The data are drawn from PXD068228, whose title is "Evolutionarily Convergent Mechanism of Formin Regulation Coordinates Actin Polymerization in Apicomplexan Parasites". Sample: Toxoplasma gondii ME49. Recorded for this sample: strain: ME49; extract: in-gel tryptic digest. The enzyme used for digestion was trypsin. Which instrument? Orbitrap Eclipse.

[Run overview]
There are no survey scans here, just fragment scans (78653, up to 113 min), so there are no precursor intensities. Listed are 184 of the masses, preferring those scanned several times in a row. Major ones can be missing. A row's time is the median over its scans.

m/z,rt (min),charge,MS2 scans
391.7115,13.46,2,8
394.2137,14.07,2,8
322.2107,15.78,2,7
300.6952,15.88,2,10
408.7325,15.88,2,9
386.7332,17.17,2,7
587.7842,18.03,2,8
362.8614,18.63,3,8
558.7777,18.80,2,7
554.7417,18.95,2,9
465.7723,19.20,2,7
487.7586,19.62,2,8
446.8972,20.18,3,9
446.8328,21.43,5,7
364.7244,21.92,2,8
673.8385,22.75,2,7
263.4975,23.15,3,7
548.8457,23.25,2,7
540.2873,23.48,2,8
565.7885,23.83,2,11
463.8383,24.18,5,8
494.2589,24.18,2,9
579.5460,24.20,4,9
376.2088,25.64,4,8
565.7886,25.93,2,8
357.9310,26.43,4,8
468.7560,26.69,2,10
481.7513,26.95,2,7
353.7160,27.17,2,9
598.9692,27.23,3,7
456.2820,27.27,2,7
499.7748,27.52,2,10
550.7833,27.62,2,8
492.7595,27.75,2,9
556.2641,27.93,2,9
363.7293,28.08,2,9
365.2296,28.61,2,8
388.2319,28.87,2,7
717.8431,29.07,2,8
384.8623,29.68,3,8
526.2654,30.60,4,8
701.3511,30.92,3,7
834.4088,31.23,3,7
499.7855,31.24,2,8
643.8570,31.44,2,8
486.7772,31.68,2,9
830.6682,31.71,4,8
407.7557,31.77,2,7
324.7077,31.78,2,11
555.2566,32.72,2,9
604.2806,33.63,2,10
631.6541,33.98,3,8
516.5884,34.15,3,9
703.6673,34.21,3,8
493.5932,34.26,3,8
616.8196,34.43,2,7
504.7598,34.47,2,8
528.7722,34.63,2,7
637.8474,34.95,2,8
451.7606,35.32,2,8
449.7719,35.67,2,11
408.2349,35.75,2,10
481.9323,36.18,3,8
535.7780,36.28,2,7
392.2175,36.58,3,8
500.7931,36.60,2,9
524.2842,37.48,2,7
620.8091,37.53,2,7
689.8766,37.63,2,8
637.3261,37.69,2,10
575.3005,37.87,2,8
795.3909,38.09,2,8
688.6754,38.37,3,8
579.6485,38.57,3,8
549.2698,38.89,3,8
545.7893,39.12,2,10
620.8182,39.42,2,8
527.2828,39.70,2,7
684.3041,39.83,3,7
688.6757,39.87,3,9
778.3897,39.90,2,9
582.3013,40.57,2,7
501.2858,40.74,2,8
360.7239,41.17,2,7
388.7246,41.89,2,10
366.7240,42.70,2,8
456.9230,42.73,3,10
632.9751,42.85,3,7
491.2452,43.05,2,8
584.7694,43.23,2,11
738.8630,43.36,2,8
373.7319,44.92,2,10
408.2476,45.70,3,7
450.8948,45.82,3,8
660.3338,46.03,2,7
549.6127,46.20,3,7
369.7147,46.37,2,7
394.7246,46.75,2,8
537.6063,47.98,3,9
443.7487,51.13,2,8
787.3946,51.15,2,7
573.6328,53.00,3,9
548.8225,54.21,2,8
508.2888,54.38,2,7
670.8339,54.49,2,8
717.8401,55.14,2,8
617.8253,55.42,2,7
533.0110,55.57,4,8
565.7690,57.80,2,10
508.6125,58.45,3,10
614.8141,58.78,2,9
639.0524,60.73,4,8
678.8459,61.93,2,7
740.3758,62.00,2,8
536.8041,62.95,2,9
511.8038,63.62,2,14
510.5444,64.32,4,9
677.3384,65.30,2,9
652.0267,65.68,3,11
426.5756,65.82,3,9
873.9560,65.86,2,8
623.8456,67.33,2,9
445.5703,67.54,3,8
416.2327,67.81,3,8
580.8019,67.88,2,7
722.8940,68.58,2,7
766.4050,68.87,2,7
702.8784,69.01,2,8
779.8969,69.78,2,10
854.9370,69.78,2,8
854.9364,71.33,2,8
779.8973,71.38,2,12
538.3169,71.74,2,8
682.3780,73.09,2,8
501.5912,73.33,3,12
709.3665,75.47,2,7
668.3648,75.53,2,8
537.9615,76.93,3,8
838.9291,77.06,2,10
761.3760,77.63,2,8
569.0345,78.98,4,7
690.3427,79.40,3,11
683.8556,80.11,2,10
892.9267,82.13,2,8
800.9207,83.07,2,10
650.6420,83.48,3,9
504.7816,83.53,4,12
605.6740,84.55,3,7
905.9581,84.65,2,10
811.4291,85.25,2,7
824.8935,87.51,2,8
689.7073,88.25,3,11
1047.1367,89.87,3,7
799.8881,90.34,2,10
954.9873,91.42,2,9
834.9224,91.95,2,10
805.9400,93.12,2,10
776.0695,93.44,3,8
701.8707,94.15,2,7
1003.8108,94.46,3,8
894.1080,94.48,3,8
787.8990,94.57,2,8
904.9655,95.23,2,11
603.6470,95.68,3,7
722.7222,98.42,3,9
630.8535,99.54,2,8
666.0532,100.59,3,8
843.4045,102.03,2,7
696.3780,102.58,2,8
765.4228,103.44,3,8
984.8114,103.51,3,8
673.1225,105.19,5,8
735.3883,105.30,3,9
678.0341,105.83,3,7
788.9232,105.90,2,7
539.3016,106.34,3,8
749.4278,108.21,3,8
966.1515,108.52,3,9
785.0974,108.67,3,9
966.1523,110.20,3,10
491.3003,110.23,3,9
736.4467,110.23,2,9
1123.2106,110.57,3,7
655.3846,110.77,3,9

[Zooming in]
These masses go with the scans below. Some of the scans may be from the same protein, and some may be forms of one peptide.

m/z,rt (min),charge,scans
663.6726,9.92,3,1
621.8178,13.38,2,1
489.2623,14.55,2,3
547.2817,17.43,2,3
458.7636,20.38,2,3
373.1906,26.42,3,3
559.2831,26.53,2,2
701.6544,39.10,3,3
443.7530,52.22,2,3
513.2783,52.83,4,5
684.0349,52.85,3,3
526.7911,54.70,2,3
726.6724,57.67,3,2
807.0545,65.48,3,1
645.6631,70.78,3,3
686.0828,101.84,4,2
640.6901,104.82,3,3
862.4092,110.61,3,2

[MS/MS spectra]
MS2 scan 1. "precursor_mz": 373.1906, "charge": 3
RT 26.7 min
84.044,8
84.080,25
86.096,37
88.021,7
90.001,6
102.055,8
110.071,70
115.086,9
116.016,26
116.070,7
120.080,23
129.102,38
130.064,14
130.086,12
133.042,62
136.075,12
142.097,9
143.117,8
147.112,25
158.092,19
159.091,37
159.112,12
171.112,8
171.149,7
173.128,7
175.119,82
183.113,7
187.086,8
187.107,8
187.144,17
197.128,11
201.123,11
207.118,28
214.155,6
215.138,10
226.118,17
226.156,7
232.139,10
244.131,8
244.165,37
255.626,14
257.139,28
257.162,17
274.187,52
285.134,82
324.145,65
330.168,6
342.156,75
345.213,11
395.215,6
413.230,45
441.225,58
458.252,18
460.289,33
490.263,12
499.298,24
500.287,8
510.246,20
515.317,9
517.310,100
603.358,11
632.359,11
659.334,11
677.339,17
Top candidate: HFGVC[+57.0215]GSVVR
Estimated confidence: confident, 99%
Peaks accounted for: y1 175.119, y2 274.187, y4 460.289, y5 517.310, y6 677.339, b2 285.134, b3 342.156, b4 441.225, y1-NH3 158.092, y2-NH3 257.162, y5-H2O 499.298, y5-NH3 500.287, y6-H2O 659.334, y6-H2O²⁺ 330.168, b3-H2O 324.145, a2 257.139, a4 413.230, internal SV-CO 159.112, internal SV 187.107, internal GSV-H2O 226.118, internal GSV 244.131, Imm-H 110.071, Imm-F 120.080, Imm-C(cam) 133.042

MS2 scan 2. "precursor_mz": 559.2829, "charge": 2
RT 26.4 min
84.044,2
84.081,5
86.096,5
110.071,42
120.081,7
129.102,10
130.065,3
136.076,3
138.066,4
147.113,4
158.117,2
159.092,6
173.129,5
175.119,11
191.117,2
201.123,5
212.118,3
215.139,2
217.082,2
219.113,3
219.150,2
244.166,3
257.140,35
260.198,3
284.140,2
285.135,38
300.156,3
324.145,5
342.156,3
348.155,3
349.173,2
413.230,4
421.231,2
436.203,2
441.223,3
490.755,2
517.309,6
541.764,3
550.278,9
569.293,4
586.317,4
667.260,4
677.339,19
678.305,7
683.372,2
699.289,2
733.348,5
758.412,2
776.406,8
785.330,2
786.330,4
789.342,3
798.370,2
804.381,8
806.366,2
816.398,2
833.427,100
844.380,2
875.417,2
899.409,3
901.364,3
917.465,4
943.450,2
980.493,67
The same neutral mass as scan 1, in a different charge state and at about the same time. Shared peaks include scan 1's b2, b3, b4, y1, y5 and y6.
Top candidate: HFGVC[+57.0215]GSVVR
Estimated confidence: confident, 99%
Peaks accounted for: y1 175.119, y5 517.309, y6 677.339, y7 776.406, y8 833.427, y9 980.493, y9²⁺ 490.755, b2 285.135, b3 342.156, b4 441.223, b8 844.380, b9 943.450, y8-NH3 816.398, b3-H2O 324.145, a2 257.140, a4 413.230, precursor-H2O²⁺ 550.278, Imm-H 110.071, Imm-F 120.081

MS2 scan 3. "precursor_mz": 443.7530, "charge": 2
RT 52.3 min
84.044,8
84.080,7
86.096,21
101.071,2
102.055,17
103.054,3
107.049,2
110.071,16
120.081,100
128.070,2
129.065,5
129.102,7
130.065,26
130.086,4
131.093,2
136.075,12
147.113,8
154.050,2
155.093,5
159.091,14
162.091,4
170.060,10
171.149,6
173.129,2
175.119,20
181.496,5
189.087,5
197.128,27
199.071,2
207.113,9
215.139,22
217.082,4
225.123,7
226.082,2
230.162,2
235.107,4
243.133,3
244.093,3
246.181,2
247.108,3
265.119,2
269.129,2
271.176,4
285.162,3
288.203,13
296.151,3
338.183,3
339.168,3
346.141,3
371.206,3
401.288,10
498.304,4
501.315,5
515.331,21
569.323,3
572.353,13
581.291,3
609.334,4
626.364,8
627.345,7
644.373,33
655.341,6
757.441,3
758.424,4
Top candidate: ELENLLR
Estimated confidence: confident, 99%
Peaks accounted for: y1 175.119, y2 288.203, y3 401.288, y4 515.331, y5 644.373, b2 243.133, y2-NH3 271.176, y4-NH3 498.304, y5-H2O 626.364, y5-NH3 627.345, b2-H2O 225.123, b5-H2O 581.291, a1 102.055, a2 215.139, Imm-E-H2O 84.044, Imm-L/I 86.096

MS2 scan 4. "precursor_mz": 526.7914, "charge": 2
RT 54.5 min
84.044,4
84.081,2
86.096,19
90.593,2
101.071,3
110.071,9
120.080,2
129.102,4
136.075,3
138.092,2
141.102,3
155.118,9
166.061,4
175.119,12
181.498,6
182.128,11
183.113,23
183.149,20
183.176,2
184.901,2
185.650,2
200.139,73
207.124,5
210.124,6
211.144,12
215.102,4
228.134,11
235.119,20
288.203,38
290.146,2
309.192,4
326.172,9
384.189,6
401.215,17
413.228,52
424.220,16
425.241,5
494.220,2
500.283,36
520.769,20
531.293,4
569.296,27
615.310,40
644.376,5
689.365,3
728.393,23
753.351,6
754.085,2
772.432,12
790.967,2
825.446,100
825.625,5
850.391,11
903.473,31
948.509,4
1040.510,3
Top candidate: NLPLDVPER
Estimated confidence: confident, 99%
Peaks accounted for: y1 175.119, y3 401.215, y4 500.283, y5 615.310, y6 728.393, y7 825.446, y7²⁺ 413.228, b2 228.134, y3-NH3 384.189, b2-H2O 210.124, a2 200.139, internal LP-CO 183.149, internal LP 211.144, internal DV 215.102, internal PLD 326.172, internal PLDV 425.241, Imm-E-H2O 84.044, Imm-L/I 86.096
Likely interfering peptide: QVVDPHMQLQDIR/3 at m/z 526.94, with y2 288.203, y4 531.293, y5 644.376, y6 772.432, y7 903.473

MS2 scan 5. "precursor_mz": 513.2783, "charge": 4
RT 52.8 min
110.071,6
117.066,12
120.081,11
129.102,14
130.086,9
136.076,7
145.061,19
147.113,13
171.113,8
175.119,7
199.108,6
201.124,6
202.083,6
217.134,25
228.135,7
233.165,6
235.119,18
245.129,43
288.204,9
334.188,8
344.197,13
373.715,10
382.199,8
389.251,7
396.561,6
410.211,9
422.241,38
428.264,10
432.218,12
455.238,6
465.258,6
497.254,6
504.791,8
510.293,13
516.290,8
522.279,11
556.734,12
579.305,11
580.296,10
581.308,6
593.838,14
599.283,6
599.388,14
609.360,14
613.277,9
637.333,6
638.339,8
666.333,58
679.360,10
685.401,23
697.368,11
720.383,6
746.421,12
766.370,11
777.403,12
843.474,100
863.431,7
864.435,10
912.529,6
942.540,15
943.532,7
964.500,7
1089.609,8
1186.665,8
Top candidate: SGGPRPGGPTPFVPHVYTVK
Estimated confidence: confident, 99%
Peaks accounted for: y1 147.113, y4 510.293, y5 609.360, y6 746.421, y6²⁺ 373.715, y7 843.474, y7²⁺ 422.241, y8 942.540, y9 1089.609, y10 1186.665, y10²⁺ 593.838, b2 145.061, b3 202.083, b5 455.238, b8 666.333, b9²⁺ 382.199, b10 864.435, y1-H2O 129.102, y1-NH3 130.086, a2 117.066, a8 638.339, internal PT-CO 171.113, internal PT 199.108, internal TV 201.124, internal PF-CO 217.134, internal PH 235.119, internal PF 245.129, internal VPH 334.188, internal PFV 344.197, internal PRPGG 465.258, internal PHVY 497.254, internal PHVYTV 697.368, Imm-H 110.071, Imm-F 120.081, Imm-Y 136.076

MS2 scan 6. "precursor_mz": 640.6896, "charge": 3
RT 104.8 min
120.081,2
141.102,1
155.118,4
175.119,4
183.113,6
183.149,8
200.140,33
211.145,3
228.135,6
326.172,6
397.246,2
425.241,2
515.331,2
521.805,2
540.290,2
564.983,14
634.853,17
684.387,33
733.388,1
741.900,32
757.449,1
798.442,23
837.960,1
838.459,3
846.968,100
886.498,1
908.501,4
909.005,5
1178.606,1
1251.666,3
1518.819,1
Against scan 4, this peptide measures about 867.48 Da heavier. The peaks in common include scan 4's b2 and y1. Moved by the same mass, divided by the ion's charge: scan 4's y7²⁺ to 846.968 (y14²⁺ here).
Top candidate: NLPLDVPERELENLLR
Estimated confidence: confident, 99%
Peaks accounted for: y1 175.119, y4 515.331, y7 886.498, y8²⁺ 521.805, y10²⁺ 634.853, y11²⁺ 684.387, y12²⁺ 741.900, y13²⁺ 798.442, y14²⁺ 846.968, y14³⁺ 564.983, b2 228.135, y10-NH3 1251.666, y12-NH3²⁺ 733.388, y14-H2O²⁺ 837.960, y14-NH3²⁺ 838.459, a2 200.140, internal LP-CO 183.149, internal LP 211.145, internal PLD 326.172, internal PLDV 425.241

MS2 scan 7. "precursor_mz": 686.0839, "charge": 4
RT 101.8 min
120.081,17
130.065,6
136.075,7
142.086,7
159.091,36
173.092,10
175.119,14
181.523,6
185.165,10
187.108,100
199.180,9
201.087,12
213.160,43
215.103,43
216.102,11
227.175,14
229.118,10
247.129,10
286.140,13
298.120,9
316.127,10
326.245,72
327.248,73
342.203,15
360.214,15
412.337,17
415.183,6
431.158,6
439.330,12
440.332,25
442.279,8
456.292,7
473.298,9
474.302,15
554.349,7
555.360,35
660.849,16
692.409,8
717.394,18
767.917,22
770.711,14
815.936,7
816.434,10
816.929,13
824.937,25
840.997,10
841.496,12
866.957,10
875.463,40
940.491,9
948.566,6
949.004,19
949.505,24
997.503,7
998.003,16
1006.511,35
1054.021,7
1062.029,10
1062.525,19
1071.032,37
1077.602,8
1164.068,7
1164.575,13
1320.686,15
Top candidate: DVAEWEDFTNTLNEEQKELFKR
Estimated confidence: confident, 99%
Peaks accounted for: y1 175.119, y5 692.409, y7 948.566, y8 1077.602, y10 1320.686, y10²⁺ 660.849, y11²⁺ 717.394, y12²⁺ 767.917, y13²⁺ 824.937, y14²⁺ 875.463, y15²⁺ 949.004, y16²⁺ 1006.511, y17²⁺ 1071.032, y18²⁺ 1164.068, b2 215.103, b3 286.140, b4 415.183, y13-H2O²⁺ 815.936, y14-NH3²⁺ 866.957, y15-NH3²⁺ 940.491, y16-H2O²⁺ 997.503, y16-NH3²⁺ 998.003, y17-H2O²⁺ 1062.029, y17-NH3²⁺ 1062.525, a2 187.108, internal AE-CO 173.092, internal AE 201.087, internal EW-H2O 298.120, internal EW 316.127, internal WED 431.158, Imm-F 120.081, Imm-W 159.091, y13-H2O²⁺+i 816.434, y13-H2O²⁺+2i 816.929, y15²⁺+i 949.505, y18²⁺+i 1164.575

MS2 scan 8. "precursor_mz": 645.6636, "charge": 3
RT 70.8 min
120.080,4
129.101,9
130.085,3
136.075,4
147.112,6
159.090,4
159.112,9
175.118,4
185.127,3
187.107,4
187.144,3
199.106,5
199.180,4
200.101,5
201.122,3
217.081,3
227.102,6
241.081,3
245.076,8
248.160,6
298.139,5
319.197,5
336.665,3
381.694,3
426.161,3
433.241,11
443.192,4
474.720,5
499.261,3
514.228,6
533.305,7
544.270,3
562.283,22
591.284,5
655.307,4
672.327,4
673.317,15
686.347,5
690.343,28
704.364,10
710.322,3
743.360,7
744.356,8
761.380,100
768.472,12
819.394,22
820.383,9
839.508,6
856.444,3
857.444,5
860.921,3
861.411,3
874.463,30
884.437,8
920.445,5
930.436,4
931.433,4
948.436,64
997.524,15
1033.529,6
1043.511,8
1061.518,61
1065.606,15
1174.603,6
Top candidate: KLDM[+15.9949]SLDELIAQENATK
Estimated confidence: confident, 99%
Peaks accounted for: y1 147.112, y2 248.160, y3 319.197, y4 433.241, y5 562.283, y6 690.343, y7 761.380, y8 874.463, b5 591.284, b6 704.364, b7 819.394, b8 948.436, b8²⁺ 474.720, b9 1061.518, b10 1174.603, y1-H2O 129.101, y1-NH3 130.085, y5-H2O 544.270, y6-H2O 672.327, y6-NH3 673.317, y7-NH3 744.356, y8-NH3 857.444, b6-H2O 686.347, b8-CH4SO 884.437, b9-CH4SO 997.524, b9-H2O 1043.511, a8 920.445, a9 1033.529, internal IA 185.127, internal AQ 200.101, internal SL 201.122, internal DE-CO 217.081, internal DE 245.076, internal AQEN 443.192

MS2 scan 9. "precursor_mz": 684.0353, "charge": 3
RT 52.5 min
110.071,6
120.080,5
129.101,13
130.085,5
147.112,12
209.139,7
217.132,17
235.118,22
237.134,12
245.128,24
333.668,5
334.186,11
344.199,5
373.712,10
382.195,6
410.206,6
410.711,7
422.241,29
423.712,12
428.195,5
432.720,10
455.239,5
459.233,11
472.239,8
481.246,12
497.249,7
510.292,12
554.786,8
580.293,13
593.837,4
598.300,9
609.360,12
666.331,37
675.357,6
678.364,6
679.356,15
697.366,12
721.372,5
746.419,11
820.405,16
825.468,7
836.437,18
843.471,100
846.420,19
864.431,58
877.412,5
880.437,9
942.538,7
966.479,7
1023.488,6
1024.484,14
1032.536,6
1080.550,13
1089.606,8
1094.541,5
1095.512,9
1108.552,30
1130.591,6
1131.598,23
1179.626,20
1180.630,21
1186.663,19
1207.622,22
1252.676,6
The same neutral mass as scan 5, at another charge and at about the same time. Recurring here: scan 5's y6, y6²⁺, y7, y7²⁺, y8, y9, y10 and y10²⁺.
Top candidate: SGGPRPGGPTPFVPHVYTVK
Estimated confidence: confident, 99%
Peaks accounted for: y1 147.112, y4 510.292, y5 609.360, y6 746.419, y6²⁺ 373.712, y7 843.471, y7²⁺ 422.241, y8 942.538, y9 1089.606, y10 1186.663, y10²⁺ 593.837, b5 455.239, b8 666.331, b8²⁺ 333.668, b9²⁺ 382.195, b10 864.431, b10²⁺ 432.720, b11²⁺ 481.246, b12 1108.552, b12²⁺ 554.786, b13 1207.622, b15²⁺ 721.372, y1-H2O 129.101, y1-NH3 130.085, y7-H2O 825.468, b10-H2O 846.420, b10-H2O²⁺ 423.712, b11-H2O²⁺ 472.239, a10 836.437, a13 1179.626, precursor-NH3³⁺ 678.364, internal HV-CO 209.139, internal PF-CO 217.132, internal PH 235.118, internal HV 237.134, internal PF 245.128, internal VPH 334.186, internal PFV 344.199, internal PHVY 497.249, internal PHVYT 598.300, internal PHVYTV 697.366, Imm-H 110.071, Imm-F 120.080, a13+i 1180.630

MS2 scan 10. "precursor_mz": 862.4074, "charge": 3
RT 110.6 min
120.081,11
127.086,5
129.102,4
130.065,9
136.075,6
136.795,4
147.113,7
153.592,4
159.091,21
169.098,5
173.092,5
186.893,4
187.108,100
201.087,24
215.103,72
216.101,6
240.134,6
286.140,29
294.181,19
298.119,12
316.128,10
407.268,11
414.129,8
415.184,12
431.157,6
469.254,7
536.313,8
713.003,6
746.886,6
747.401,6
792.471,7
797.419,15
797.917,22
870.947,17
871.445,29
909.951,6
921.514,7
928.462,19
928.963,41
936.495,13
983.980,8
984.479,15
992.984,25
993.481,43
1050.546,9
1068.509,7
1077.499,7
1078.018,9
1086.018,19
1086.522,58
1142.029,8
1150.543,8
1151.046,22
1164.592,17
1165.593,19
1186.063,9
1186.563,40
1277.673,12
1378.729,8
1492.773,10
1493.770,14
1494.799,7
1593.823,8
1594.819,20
Against scan 7, this peptide measures about 156.11 Da lighter. Shared peaks include that scan's b2, b3 and b4. Shifted by that mass, divided by the ion's charge: scan 7's y5 to 536.313 (y4 here), y7 to 792.471 (y6 here), y8 to 921.514 (y7 here), y10 to 1164.592 (y9 here), y13²⁺ to 746.886 (y12²⁺ here).
Top candidate: DVAEWEDFTNTLNEEQKELFK
Estimated confidence: confident, 99%
Peaks accounted for: y1 147.113, y2 294.181, y3 407.268, y4 536.313, y6 792.471, y7 921.514, y8 1050.546, y9 1164.592, y10 1277.673, y11 1378.729, y12 1492.773, y12²⁺ 746.886, y13 1593.823, y13²⁺ 797.419, y14²⁺ 870.947, y15²⁺ 928.462, y16²⁺ 992.984, y17²⁺ 1086.018, y18²⁺ 1150.543, y19²⁺ 1186.063, b2 215.103, b3 286.140, b4 415.184, y1-H2O 129.102, y16-H2O²⁺ 983.980, y16-NH3²⁺ 984.479, y17-NH3²⁺ 1077.499, y18-NH3²⁺ 1142.029, a2 187.108, internal AE-CO 173.092, internal AE 201.087, internal TN 216.101, internal EW-H2O 298.119, internal EW 316.128, internal WED 431.157, Imm-F 120.081, Imm-W 159.091, y13²⁺+i 797.917, y14²⁺+i 871.445, y15²⁺+i 928.963, y16²⁺+i 993.481, y9+i 1165.593, y12+i 1493.770

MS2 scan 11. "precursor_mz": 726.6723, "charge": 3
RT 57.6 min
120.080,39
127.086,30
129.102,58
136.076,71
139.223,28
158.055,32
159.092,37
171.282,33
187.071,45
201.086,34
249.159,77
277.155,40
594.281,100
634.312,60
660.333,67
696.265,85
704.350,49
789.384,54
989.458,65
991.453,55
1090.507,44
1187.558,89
Top candidate: FSGQEM[+15.9949]PVVPTAEEAADQAGK
Estimated confidence: fairly confident, 90%
Peaks accounted for: y7 660.333, y8 789.384, y10 989.458, y11 1090.507, y12 1187.558, y12²⁺ 594.281, b6 696.265, b9 991.453, y1-H2O 129.102, internal AD 187.071, internal AE 201.086, Imm-F 120.080

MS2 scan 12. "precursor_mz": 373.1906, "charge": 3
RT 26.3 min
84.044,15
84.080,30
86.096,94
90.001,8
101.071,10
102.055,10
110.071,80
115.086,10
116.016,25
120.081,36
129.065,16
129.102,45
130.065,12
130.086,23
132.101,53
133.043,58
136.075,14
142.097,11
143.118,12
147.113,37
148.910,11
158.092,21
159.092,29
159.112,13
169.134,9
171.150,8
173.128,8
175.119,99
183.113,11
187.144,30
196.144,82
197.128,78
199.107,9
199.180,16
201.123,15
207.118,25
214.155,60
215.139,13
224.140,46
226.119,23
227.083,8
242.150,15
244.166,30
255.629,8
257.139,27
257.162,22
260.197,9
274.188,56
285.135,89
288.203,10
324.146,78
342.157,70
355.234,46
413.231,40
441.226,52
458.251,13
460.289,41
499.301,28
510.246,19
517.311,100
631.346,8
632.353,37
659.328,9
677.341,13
The same precursor as scan 1 and at about the same time. The peaks in common include that scan's b2, b3, b4, y1, y2, y4, y5 and y6.
Top candidate: HFGVC[+57.0215]GSVVR
Estimated confidence: confident, 99%
Peaks accounted for: y1 175.119, y2 274.188, y4 460.289, y5 517.311, y6 677.341, b2 285.135, b3 342.157, b4 441.226, y1-NH3 158.092, y2-NH3 257.162, y5-H2O 499.301, y6-H2O 659.328, b3-H2O 324.146, a2 257.139, a4 413.231, Imm-H 110.071, Imm-F 120.081, Imm-C(cam) 133.043

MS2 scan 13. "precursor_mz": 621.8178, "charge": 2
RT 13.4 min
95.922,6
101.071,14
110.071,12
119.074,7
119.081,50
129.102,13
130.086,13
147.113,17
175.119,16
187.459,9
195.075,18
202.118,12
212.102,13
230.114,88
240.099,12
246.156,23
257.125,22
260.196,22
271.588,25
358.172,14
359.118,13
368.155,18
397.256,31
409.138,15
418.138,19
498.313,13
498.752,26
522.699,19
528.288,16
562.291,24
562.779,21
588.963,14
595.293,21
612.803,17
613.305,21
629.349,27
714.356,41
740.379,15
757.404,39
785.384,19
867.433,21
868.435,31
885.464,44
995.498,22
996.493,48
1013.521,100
Top candidate: TQQQQMTHLK
Estimated confidence: confident, 99%
Peaks accounted for: y1 147.113, y2 260.196, y3 397.256, y5 629.349, y6 757.404, y7 885.464, y8 1013.521, b2 230.114, b3 358.172, y1-H2O 129.102, y1-NH3 130.086, y6-NH3 740.379, y7-NH3 868.435, y8-NH3 996.493, y8-NH3²⁺ 498.752, y9-H2O²⁺ 562.291, y9-NH3²⁺ 562.779, b2-H2O 212.102, a2 202.118, precursor-NH3²⁺ 613.305, internal QQ 257.125, Imm-Q 101.071, Imm-H 110.071

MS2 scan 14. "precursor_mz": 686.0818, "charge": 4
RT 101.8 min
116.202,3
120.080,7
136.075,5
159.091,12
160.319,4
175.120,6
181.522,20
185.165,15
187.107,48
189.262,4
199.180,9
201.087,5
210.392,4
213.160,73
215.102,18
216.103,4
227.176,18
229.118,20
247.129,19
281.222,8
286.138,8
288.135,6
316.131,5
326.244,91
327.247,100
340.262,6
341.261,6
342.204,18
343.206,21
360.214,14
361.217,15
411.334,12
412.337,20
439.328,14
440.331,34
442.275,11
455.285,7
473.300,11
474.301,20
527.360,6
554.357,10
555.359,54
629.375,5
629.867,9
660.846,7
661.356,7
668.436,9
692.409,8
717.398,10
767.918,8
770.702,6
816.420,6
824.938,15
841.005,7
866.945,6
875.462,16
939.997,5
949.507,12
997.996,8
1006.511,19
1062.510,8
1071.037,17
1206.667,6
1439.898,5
The same precursor as scan 7 and at about the same time. Shared peaks include scan 7's y5, y10²⁺, y11²⁺, y12²⁺, y13²⁺, y14²⁺, y16²⁺ and y17²⁺.
Top candidate: DVAEWEDFTNTLNEEQKELFKR
Estimated confidence: confident, 99%
Peaks accounted for: y1 175.120, y5 692.409, y9 1206.667, y10²⁺ 660.846, y11²⁺ 717.398, y12²⁺ 767.918, y13²⁺ 824.938, y14²⁺ 875.462, y16²⁺ 1006.511, y17²⁺ 1071.037, b2 215.102, b3 286.138, y13-NH3²⁺ 816.420, y14-NH3²⁺ 866.945, y15-H2O²⁺ 939.997, y16-NH3²⁺ 997.996, y17-NH3²⁺ 1062.510, a2 187.107, Imm-F 120.080, Imm-W 159.091, b2+i 216.103

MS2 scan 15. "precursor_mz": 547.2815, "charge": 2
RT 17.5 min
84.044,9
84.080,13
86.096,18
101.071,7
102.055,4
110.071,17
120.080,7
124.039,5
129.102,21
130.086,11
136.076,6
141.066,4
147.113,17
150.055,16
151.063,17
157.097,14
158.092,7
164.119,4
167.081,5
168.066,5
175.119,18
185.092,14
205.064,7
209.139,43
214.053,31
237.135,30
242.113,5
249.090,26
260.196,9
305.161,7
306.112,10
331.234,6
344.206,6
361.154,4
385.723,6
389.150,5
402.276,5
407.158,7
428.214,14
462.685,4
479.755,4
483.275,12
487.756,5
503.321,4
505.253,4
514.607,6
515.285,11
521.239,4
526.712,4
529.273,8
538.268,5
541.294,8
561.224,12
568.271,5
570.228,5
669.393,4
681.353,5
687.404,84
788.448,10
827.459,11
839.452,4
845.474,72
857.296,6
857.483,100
Top candidate: TM[+15.9949]GTPSTAAIK
Estimated confidence: confident, 99%
Peaks accounted for: y1 147.113, y2 260.196, y3 331.234, y4 402.276, y5 503.321, y7 687.404, y7²⁺ 344.206, y8 788.448, y9 845.474, b2 249.090, b3 306.112, b4 407.158, y1-H2O 129.102, y1-NH3 130.086, y7-H2O 669.393, y8-H2O²⁺ 385.723, y9-H2O 827.459, y10-H2O²⁺ 487.756, b2-CH4SO 185.092, b3-CH4SO 242.113, b4-H2O 389.150, precursor-CH4SO²⁺ 515.285, internal PSTAA 428.214, Imm-K-NH3 84.080, Imm-L/I 86.096

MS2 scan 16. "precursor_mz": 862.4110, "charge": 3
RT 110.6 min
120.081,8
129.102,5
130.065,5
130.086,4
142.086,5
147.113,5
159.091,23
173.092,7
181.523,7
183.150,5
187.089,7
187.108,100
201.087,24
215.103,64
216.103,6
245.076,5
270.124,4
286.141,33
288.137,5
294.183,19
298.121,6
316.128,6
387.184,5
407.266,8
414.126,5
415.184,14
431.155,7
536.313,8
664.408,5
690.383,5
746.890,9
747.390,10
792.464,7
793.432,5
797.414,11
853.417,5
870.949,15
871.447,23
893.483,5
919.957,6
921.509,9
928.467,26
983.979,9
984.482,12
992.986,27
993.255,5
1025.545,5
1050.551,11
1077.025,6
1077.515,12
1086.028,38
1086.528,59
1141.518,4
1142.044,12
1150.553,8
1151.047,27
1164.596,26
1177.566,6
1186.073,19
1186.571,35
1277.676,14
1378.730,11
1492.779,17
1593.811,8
The same precursor as scan 10 and at about the same time. Shared peaks include scan 10's y13, y13²⁺, y14²⁺, y15²⁺, y16²⁺, y17²⁺, y18²⁺ and y19²⁺.
Top candidate: DVAEWEDFTNTLNEEQKELFK
Estimated confidence: confident, 99%
Peaks accounted for: y1 147.113, y2 294.183, y3 407.266, y4 536.313, y5 664.408, y6 792.464, y7 921.509, y8 1050.551, y9 1164.596, y10 1277.676, y11 1378.730, y12 1492.779, y12²⁺ 746.890, y13 1593.811, y13²⁺ 797.414, y14²⁺ 870.949, y15²⁺ 928.467, y16²⁺ 992.986, y17²⁺ 1086.028, y18²⁺ 1150.553, y19²⁺ 1186.073, b2 215.103, b3 286.141, b4 415.184, y1-H2O 129.102, y1-NH3 130.086, y15-NH3²⁺ 919.957, y16-H2O²⁺ 983.979, y16-NH3²⁺ 984.482, y17-H2O²⁺ 1077.025, y17-NH3²⁺ 1077.515, y18-NH3²⁺ 1142.044, y19-NH3²⁺ 1177.566, a2 187.108, internal AE-CO 173.092, internal AE 201.087, internal EW-CO 288.137, internal EW-H2O 298.121, internal EW 316.128, Imm-F 120.081, Imm-W 159.091, y12²⁺+i 747.390, y14²⁺+i 871.447, y17²⁺+i 1086.528, y19²⁺+i 1186.571

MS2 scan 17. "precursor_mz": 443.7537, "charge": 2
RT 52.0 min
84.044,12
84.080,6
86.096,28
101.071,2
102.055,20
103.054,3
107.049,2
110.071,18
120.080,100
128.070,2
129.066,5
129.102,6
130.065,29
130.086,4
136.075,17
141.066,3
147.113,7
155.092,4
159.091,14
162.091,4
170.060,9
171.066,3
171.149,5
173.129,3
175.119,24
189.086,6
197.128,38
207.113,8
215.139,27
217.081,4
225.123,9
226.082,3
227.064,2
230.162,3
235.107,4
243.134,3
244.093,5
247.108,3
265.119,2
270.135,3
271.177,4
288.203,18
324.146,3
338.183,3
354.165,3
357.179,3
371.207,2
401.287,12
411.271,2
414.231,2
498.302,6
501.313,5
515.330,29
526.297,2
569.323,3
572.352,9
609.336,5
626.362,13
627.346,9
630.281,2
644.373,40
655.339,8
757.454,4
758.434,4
Same precursor as scan 3 and at about the same time. The peaks in common include scan 3's b2, y1, y2, y3, y4 and y5.
Top candidate: ELENLLR
Estimated confidence: confident, 99%
Peaks accounted for: y1 175.119, y2 288.203, y3 401.287, y4 515.330, y5 644.373, y6 757.454, b2 243.134, y2-NH3 271.177, y4-NH3 498.302, y5-H2O 626.362, y5-NH3 627.346, b2-H2O 225.123, b3-H2O 354.165, a1 102.055, a2 215.139, internal LEN 357.179, Imm-E-H2O 84.044, Imm-L/I 86.096

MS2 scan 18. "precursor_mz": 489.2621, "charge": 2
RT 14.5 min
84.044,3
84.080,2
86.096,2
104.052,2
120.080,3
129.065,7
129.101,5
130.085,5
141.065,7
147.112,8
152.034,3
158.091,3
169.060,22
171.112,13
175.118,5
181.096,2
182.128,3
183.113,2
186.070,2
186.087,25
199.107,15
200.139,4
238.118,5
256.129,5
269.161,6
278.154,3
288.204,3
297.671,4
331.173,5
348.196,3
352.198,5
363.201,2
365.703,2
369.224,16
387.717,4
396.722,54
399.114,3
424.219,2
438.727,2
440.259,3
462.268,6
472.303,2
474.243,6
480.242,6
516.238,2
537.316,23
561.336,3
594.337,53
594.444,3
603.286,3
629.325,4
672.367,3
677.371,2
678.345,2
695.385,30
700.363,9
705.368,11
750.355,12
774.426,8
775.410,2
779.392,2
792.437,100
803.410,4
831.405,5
Top candidate: GQPTGPAPPR
Estimated confidence: confident, 99%
Peaks accounted for: y1 175.118, y3 369.224, y4 440.259, y5 537.316, y5²⁺ 269.161, y6 594.337, y6²⁺ 297.671, y7 695.385, y7²⁺ 348.196, y8 792.437, y8²⁺ 396.722, b2 186.087, b9 803.410, y3-NH3 352.198, y7-H2O 677.371, y8-H2O 774.426, y8-NH3 775.410, y8-H2O²⁺ 387.717, b2-NH3 169.060, a2 158.091, internal PT-CO 171.112, internal PT-H2O 181.096, internal PT 199.107, internal PTG-H2O 238.118, internal PTG 256.129, internal PAPP 363.201, internal PTGPA 424.219, Imm-Q-NH3 84.044

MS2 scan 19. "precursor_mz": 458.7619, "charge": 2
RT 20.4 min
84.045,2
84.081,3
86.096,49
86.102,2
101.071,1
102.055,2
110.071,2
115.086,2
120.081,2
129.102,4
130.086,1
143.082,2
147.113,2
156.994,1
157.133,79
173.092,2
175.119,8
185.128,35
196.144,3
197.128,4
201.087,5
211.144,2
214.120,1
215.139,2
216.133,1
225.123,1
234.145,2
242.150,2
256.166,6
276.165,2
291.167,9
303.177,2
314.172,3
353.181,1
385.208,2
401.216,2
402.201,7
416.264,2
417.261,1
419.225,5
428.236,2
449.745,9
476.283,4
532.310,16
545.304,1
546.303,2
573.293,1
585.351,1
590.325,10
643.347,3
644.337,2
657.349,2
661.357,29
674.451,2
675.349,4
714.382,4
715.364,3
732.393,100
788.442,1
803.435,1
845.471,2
Top candidate: ALAELQGSK
Estimated confidence: fairly confident, 90%
Peaks accounted for: y1 147.113, y2 234.145, y3 291.167, y4 419.225, y5 532.310, y6 661.357, y7 732.393, y8 845.471, b2 185.128, b3 256.166, b4 385.208, y1-H2O 129.102, y1-NH3 130.086, y2-H2O 216.133, y4-H2O 401.216, y4-NH3 402.201, y6-H2O 643.347, y7-H2O 714.382, y7-NH3 715.364, a2 157.133, internal AE-CO 173.092, internal AE 201.087, internal LQ 242.150, internal LAE 314.172, Imm-E-H2O 84.045, Imm-K-NH3 84.081, Imm-L/I 86.096, Imm-Q 101.071, Imm-E 102.055

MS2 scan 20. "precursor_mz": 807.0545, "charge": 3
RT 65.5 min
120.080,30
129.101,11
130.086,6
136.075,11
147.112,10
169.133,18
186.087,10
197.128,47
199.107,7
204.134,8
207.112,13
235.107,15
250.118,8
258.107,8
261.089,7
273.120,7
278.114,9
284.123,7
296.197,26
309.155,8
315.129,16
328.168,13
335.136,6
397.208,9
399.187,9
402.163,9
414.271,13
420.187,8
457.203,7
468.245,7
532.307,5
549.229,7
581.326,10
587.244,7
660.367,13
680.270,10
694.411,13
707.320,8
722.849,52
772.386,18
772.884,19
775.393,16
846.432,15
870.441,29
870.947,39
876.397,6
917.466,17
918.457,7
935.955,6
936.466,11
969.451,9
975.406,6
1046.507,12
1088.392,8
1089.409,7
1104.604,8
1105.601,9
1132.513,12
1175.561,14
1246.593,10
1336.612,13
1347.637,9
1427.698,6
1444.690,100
Top candidate: FSGQEMPVVPTAEEAADQAGKEK
Estimated confidence: confident, 99%
Peaks accounted for: y1 147.112, y5 532.307, y6 660.367, y7 775.393, y8 846.432, y9 917.466, y10 1046.507, y11 1175.561, y12 1246.593, y13 1347.637, y14 1444.690, y14²⁺ 722.849, y15²⁺ 772.386, y17²⁺ 870.441, y18²⁺ 935.955, b2 235.107, b4 420.187, b5 549.229, b6 680.270, b8 876.397, y1-H2O 129.101, y1-NH3 130.086, a2 207.112, internal PV-CO 169.133, internal GQ 186.087, internal PV 197.128, internal PT 199.107, internal QE 258.107, internal EM 261.089, internal SGQ 273.120, internal PVV 296.197, internal GQE 315.129, internal MPV 328.168, internal PTAE 399.187, internal SGQE 402.163, Imm-F 120.080, y15²⁺+i 772.884, y17²⁺+i 870.947
Likely interfering peptide: NYGFYYVDTTGEGK/2 at m/z 807.36, with y2 204.134, b2 278.114, b3 335.136, y7 707.320, y9 969.451, y10 1132.513, y12 1336.612

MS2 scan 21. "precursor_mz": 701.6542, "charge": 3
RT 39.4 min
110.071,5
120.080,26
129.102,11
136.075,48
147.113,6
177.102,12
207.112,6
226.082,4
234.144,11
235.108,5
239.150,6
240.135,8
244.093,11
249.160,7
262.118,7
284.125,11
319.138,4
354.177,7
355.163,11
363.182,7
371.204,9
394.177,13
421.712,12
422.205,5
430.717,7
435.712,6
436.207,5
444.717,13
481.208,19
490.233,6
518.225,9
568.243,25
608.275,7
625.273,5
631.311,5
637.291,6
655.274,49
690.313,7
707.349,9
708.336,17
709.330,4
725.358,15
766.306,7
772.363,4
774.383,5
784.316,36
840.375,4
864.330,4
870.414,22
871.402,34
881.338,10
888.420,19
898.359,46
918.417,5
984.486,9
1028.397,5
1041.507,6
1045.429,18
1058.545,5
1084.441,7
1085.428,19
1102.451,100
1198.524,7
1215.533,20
Top candidate: QKNPGEAYIGFNESSSC[+57.0215]SK
Estimated confidence: confident, 99%
Peaks accounted for: y1 147.113, y2 234.144, y3 394.177, y4 481.208, y5 568.243, y6 655.274, y7 784.316, y8 898.359, y9 1045.429, y10 1102.451, y11 1215.533, y11²⁺ 608.275, b3 371.204, b7 725.358, b7²⁺ 363.182, b8 888.420, b8²⁺ 444.717, y1-H2O 129.102, y6-H2O²⁺ 319.138, y7-H2O 766.306, y8-NH3 881.338, y9-NH3 1028.397, y10-H2O 1084.441, y10-NH3 1085.428, b2-H2O 239.150, b2-NH3 240.135, b2-H2O²⁺ 120.080, b3-NH3 354.177, b3-H2O²⁺ 177.102, b6-NH3 637.291, b7-H2O 707.349, b7-NH3 708.336, b8-H2O 870.414, b8-NH3 871.402, b8-H2O²⁺ 435.712, b8-NH3²⁺ 436.207, b9-NH3 984.486, b10-NH3 1041.507, internal AY-CO 207.112, internal NE-H2O 226.082, internal AY 235.108, internal NE 244.093, internal FN 262.118, internal PGE 284.125, internal PGEA 355.163, internal PGEAY 518.225, internal PGEAYI 631.311, Imm-Y 136.075

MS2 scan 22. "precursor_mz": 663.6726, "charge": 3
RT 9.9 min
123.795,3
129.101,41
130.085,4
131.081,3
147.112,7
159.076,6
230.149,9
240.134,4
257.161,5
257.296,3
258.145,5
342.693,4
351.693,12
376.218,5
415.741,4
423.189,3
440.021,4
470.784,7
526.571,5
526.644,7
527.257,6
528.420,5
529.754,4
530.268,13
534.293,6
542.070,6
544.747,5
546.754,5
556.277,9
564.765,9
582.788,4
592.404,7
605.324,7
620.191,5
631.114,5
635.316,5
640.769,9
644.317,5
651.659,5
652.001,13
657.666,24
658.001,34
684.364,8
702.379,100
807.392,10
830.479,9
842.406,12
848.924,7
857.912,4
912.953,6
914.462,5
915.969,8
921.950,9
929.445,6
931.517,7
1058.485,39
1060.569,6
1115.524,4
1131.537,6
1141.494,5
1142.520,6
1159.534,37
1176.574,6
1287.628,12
Top candidate: ASSQRPSQSETKPASATQK
Estimated confidence: confident, 99%
Peaks accounted for: y1 147.112, y3 376.218, y5 534.293, y6 605.324, y7 702.379, y7²⁺ 351.693, y8 830.479, y8²⁺ 415.741, y9 931.517, y10 1060.569, y17²⁺ 915.969, b2 159.076, b5 530.268, b8 842.406, b9 929.445, b10 1058.485, b10²⁺ 529.754, b11 1159.534, b12 1287.628, b12²⁺ 644.317, b16²⁺ 807.392, b17²⁺ 857.912, b18²⁺ 921.950, y1-H2O 129.101, y1-NH3 130.085, y2-H2O 257.161, y2-NH3 258.145, y7-H2O 684.364, y7-H2O²⁺ 342.693, b11-NH3 1142.520, b12-H2O²⁺ 635.316, b17-H2O²⁺ 848.924, b18-H2O²⁺ 912.953, a2 131.081, a11 1131.537, precursor-H2O³⁺ 657.666, precursor-NH3³⁺ 658.001, internal TK 230.149

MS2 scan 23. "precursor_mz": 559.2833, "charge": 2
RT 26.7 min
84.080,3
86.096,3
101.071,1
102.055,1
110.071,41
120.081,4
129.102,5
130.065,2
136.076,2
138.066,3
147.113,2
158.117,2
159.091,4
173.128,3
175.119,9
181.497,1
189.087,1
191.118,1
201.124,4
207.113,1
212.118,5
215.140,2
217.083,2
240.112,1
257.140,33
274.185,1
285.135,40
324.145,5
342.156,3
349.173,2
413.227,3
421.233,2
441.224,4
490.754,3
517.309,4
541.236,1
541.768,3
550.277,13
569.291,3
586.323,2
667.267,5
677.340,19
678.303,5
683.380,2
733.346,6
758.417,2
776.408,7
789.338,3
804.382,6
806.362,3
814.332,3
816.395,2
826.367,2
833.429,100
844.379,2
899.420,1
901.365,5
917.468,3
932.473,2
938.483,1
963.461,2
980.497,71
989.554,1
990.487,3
Same precursor as scan 2 and at about the same time. Recurring here: that scan's b8, y1, y5, y6, y7, y8, y9 and y9²⁺.
Top candidate: HFGVC[+57.0215]GSVVR
Estimated confidence: confident, 99%
Peaks accounted for: y1 175.119, y2 274.185, y5 517.309, y6 677.340, y7 776.408, y8 833.429, y9 980.497, y9²⁺ 490.754, b2 285.135, b3 342.156, b4 441.224, b8 844.379, y8-NH3 816.395, b3-H2O 324.145, b8-H2O 826.367, a2 257.140, a4 413.227, precursor-H2O²⁺ 550.277, Imm-H 110.071, Imm-F 120.081

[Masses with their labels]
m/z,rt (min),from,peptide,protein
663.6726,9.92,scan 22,ASSQRPSQSETKPASATQK,DnaJ domain-containing protein (S8EVU5)
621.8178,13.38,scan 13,TQQQQMTHLK,DnaJ domain-containing protein (S8EVU5)
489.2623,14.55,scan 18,GQPTGPAPPR,RNA recognition motif-containing protein (A0A125YMV8)
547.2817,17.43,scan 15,TM[+15.9949]GTPSTAAIK,DnaJ domain-containing protein (S8EVU5)
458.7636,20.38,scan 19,ALAELQGSK,RNA recognition motif-containing protein (A0A125YMV8)
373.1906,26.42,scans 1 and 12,HFGVC[+57.0215]GSVVR,RNA recognition motif-containing protein (A0A125YMV8)
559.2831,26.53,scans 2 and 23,HFGVC[+57.0215]GSVVR,RNA recognition motif-containing protein (A0A125YMV8)
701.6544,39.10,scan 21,QKNPGEAYIGFNESSSC[+57.0215]SK,RNA recognition motif-containing protein (A0A125YMV8)
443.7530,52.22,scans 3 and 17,ELENLLR,RNA recognition motif-containing protein (A0A125YMV8)
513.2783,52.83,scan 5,SGGPRPGGPTPFVPHVYTVK,RNA recognition motif-containing protein (A0A125YMV8)
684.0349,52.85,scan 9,SGGPRPGGPTPFVPHVYTVK,RNA recognition motif-containing protein (A0A125YMV8)
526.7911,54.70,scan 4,NLPLDVPER,RNA recognition motif-containing protein (A0A125YMV8)
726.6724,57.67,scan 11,FSGQEM[+15.9949]PVVPTAEEAADQAGK,DnaJ domain-containing protein (S8EVU5)
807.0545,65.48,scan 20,FSGQEMPVVPTAEEAADQAGKEK,DnaJ domain-containing protein (S8EVU5)
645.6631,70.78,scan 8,KLDM[+15.9949]SLDELIAQENATK,RNA recognition motif-containing protein (A0A125YMV8)
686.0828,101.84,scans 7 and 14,DVAEWEDFTNTLNEEQKELFKR,DnaJ domain-containing protein (S8EVU5)
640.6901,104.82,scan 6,NLPLDVPERELENLLR,RNA recognition motif-containing protein (A0A125YMV8)
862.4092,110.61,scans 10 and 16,DVAEWEDFTNTLNEEQKELFK,DnaJ domain-containing protein (S8EVU5)

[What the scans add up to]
- Scans 1, 2, 3, 4, 5, 6, 8, 9, 12, 17, 18, 19, 21 and 23: 9 peptides of RNA recognition motif-containing protein (TGME49_305850, A0A125YMV8). These scans cover residues 12-28, 85-104, 107-122, 124-133, 138-165 and 176-185 of its 372 residues.
- Scans 7, 10, 11, 13, 14, 15, 16, 20 and 22: 7 peptides of DnaJ domain-containing protein (TGME49_267430, S8EVU5). These scans cover residues 285-305, 313-335, 338-356 and 360-381 of its 425 residues.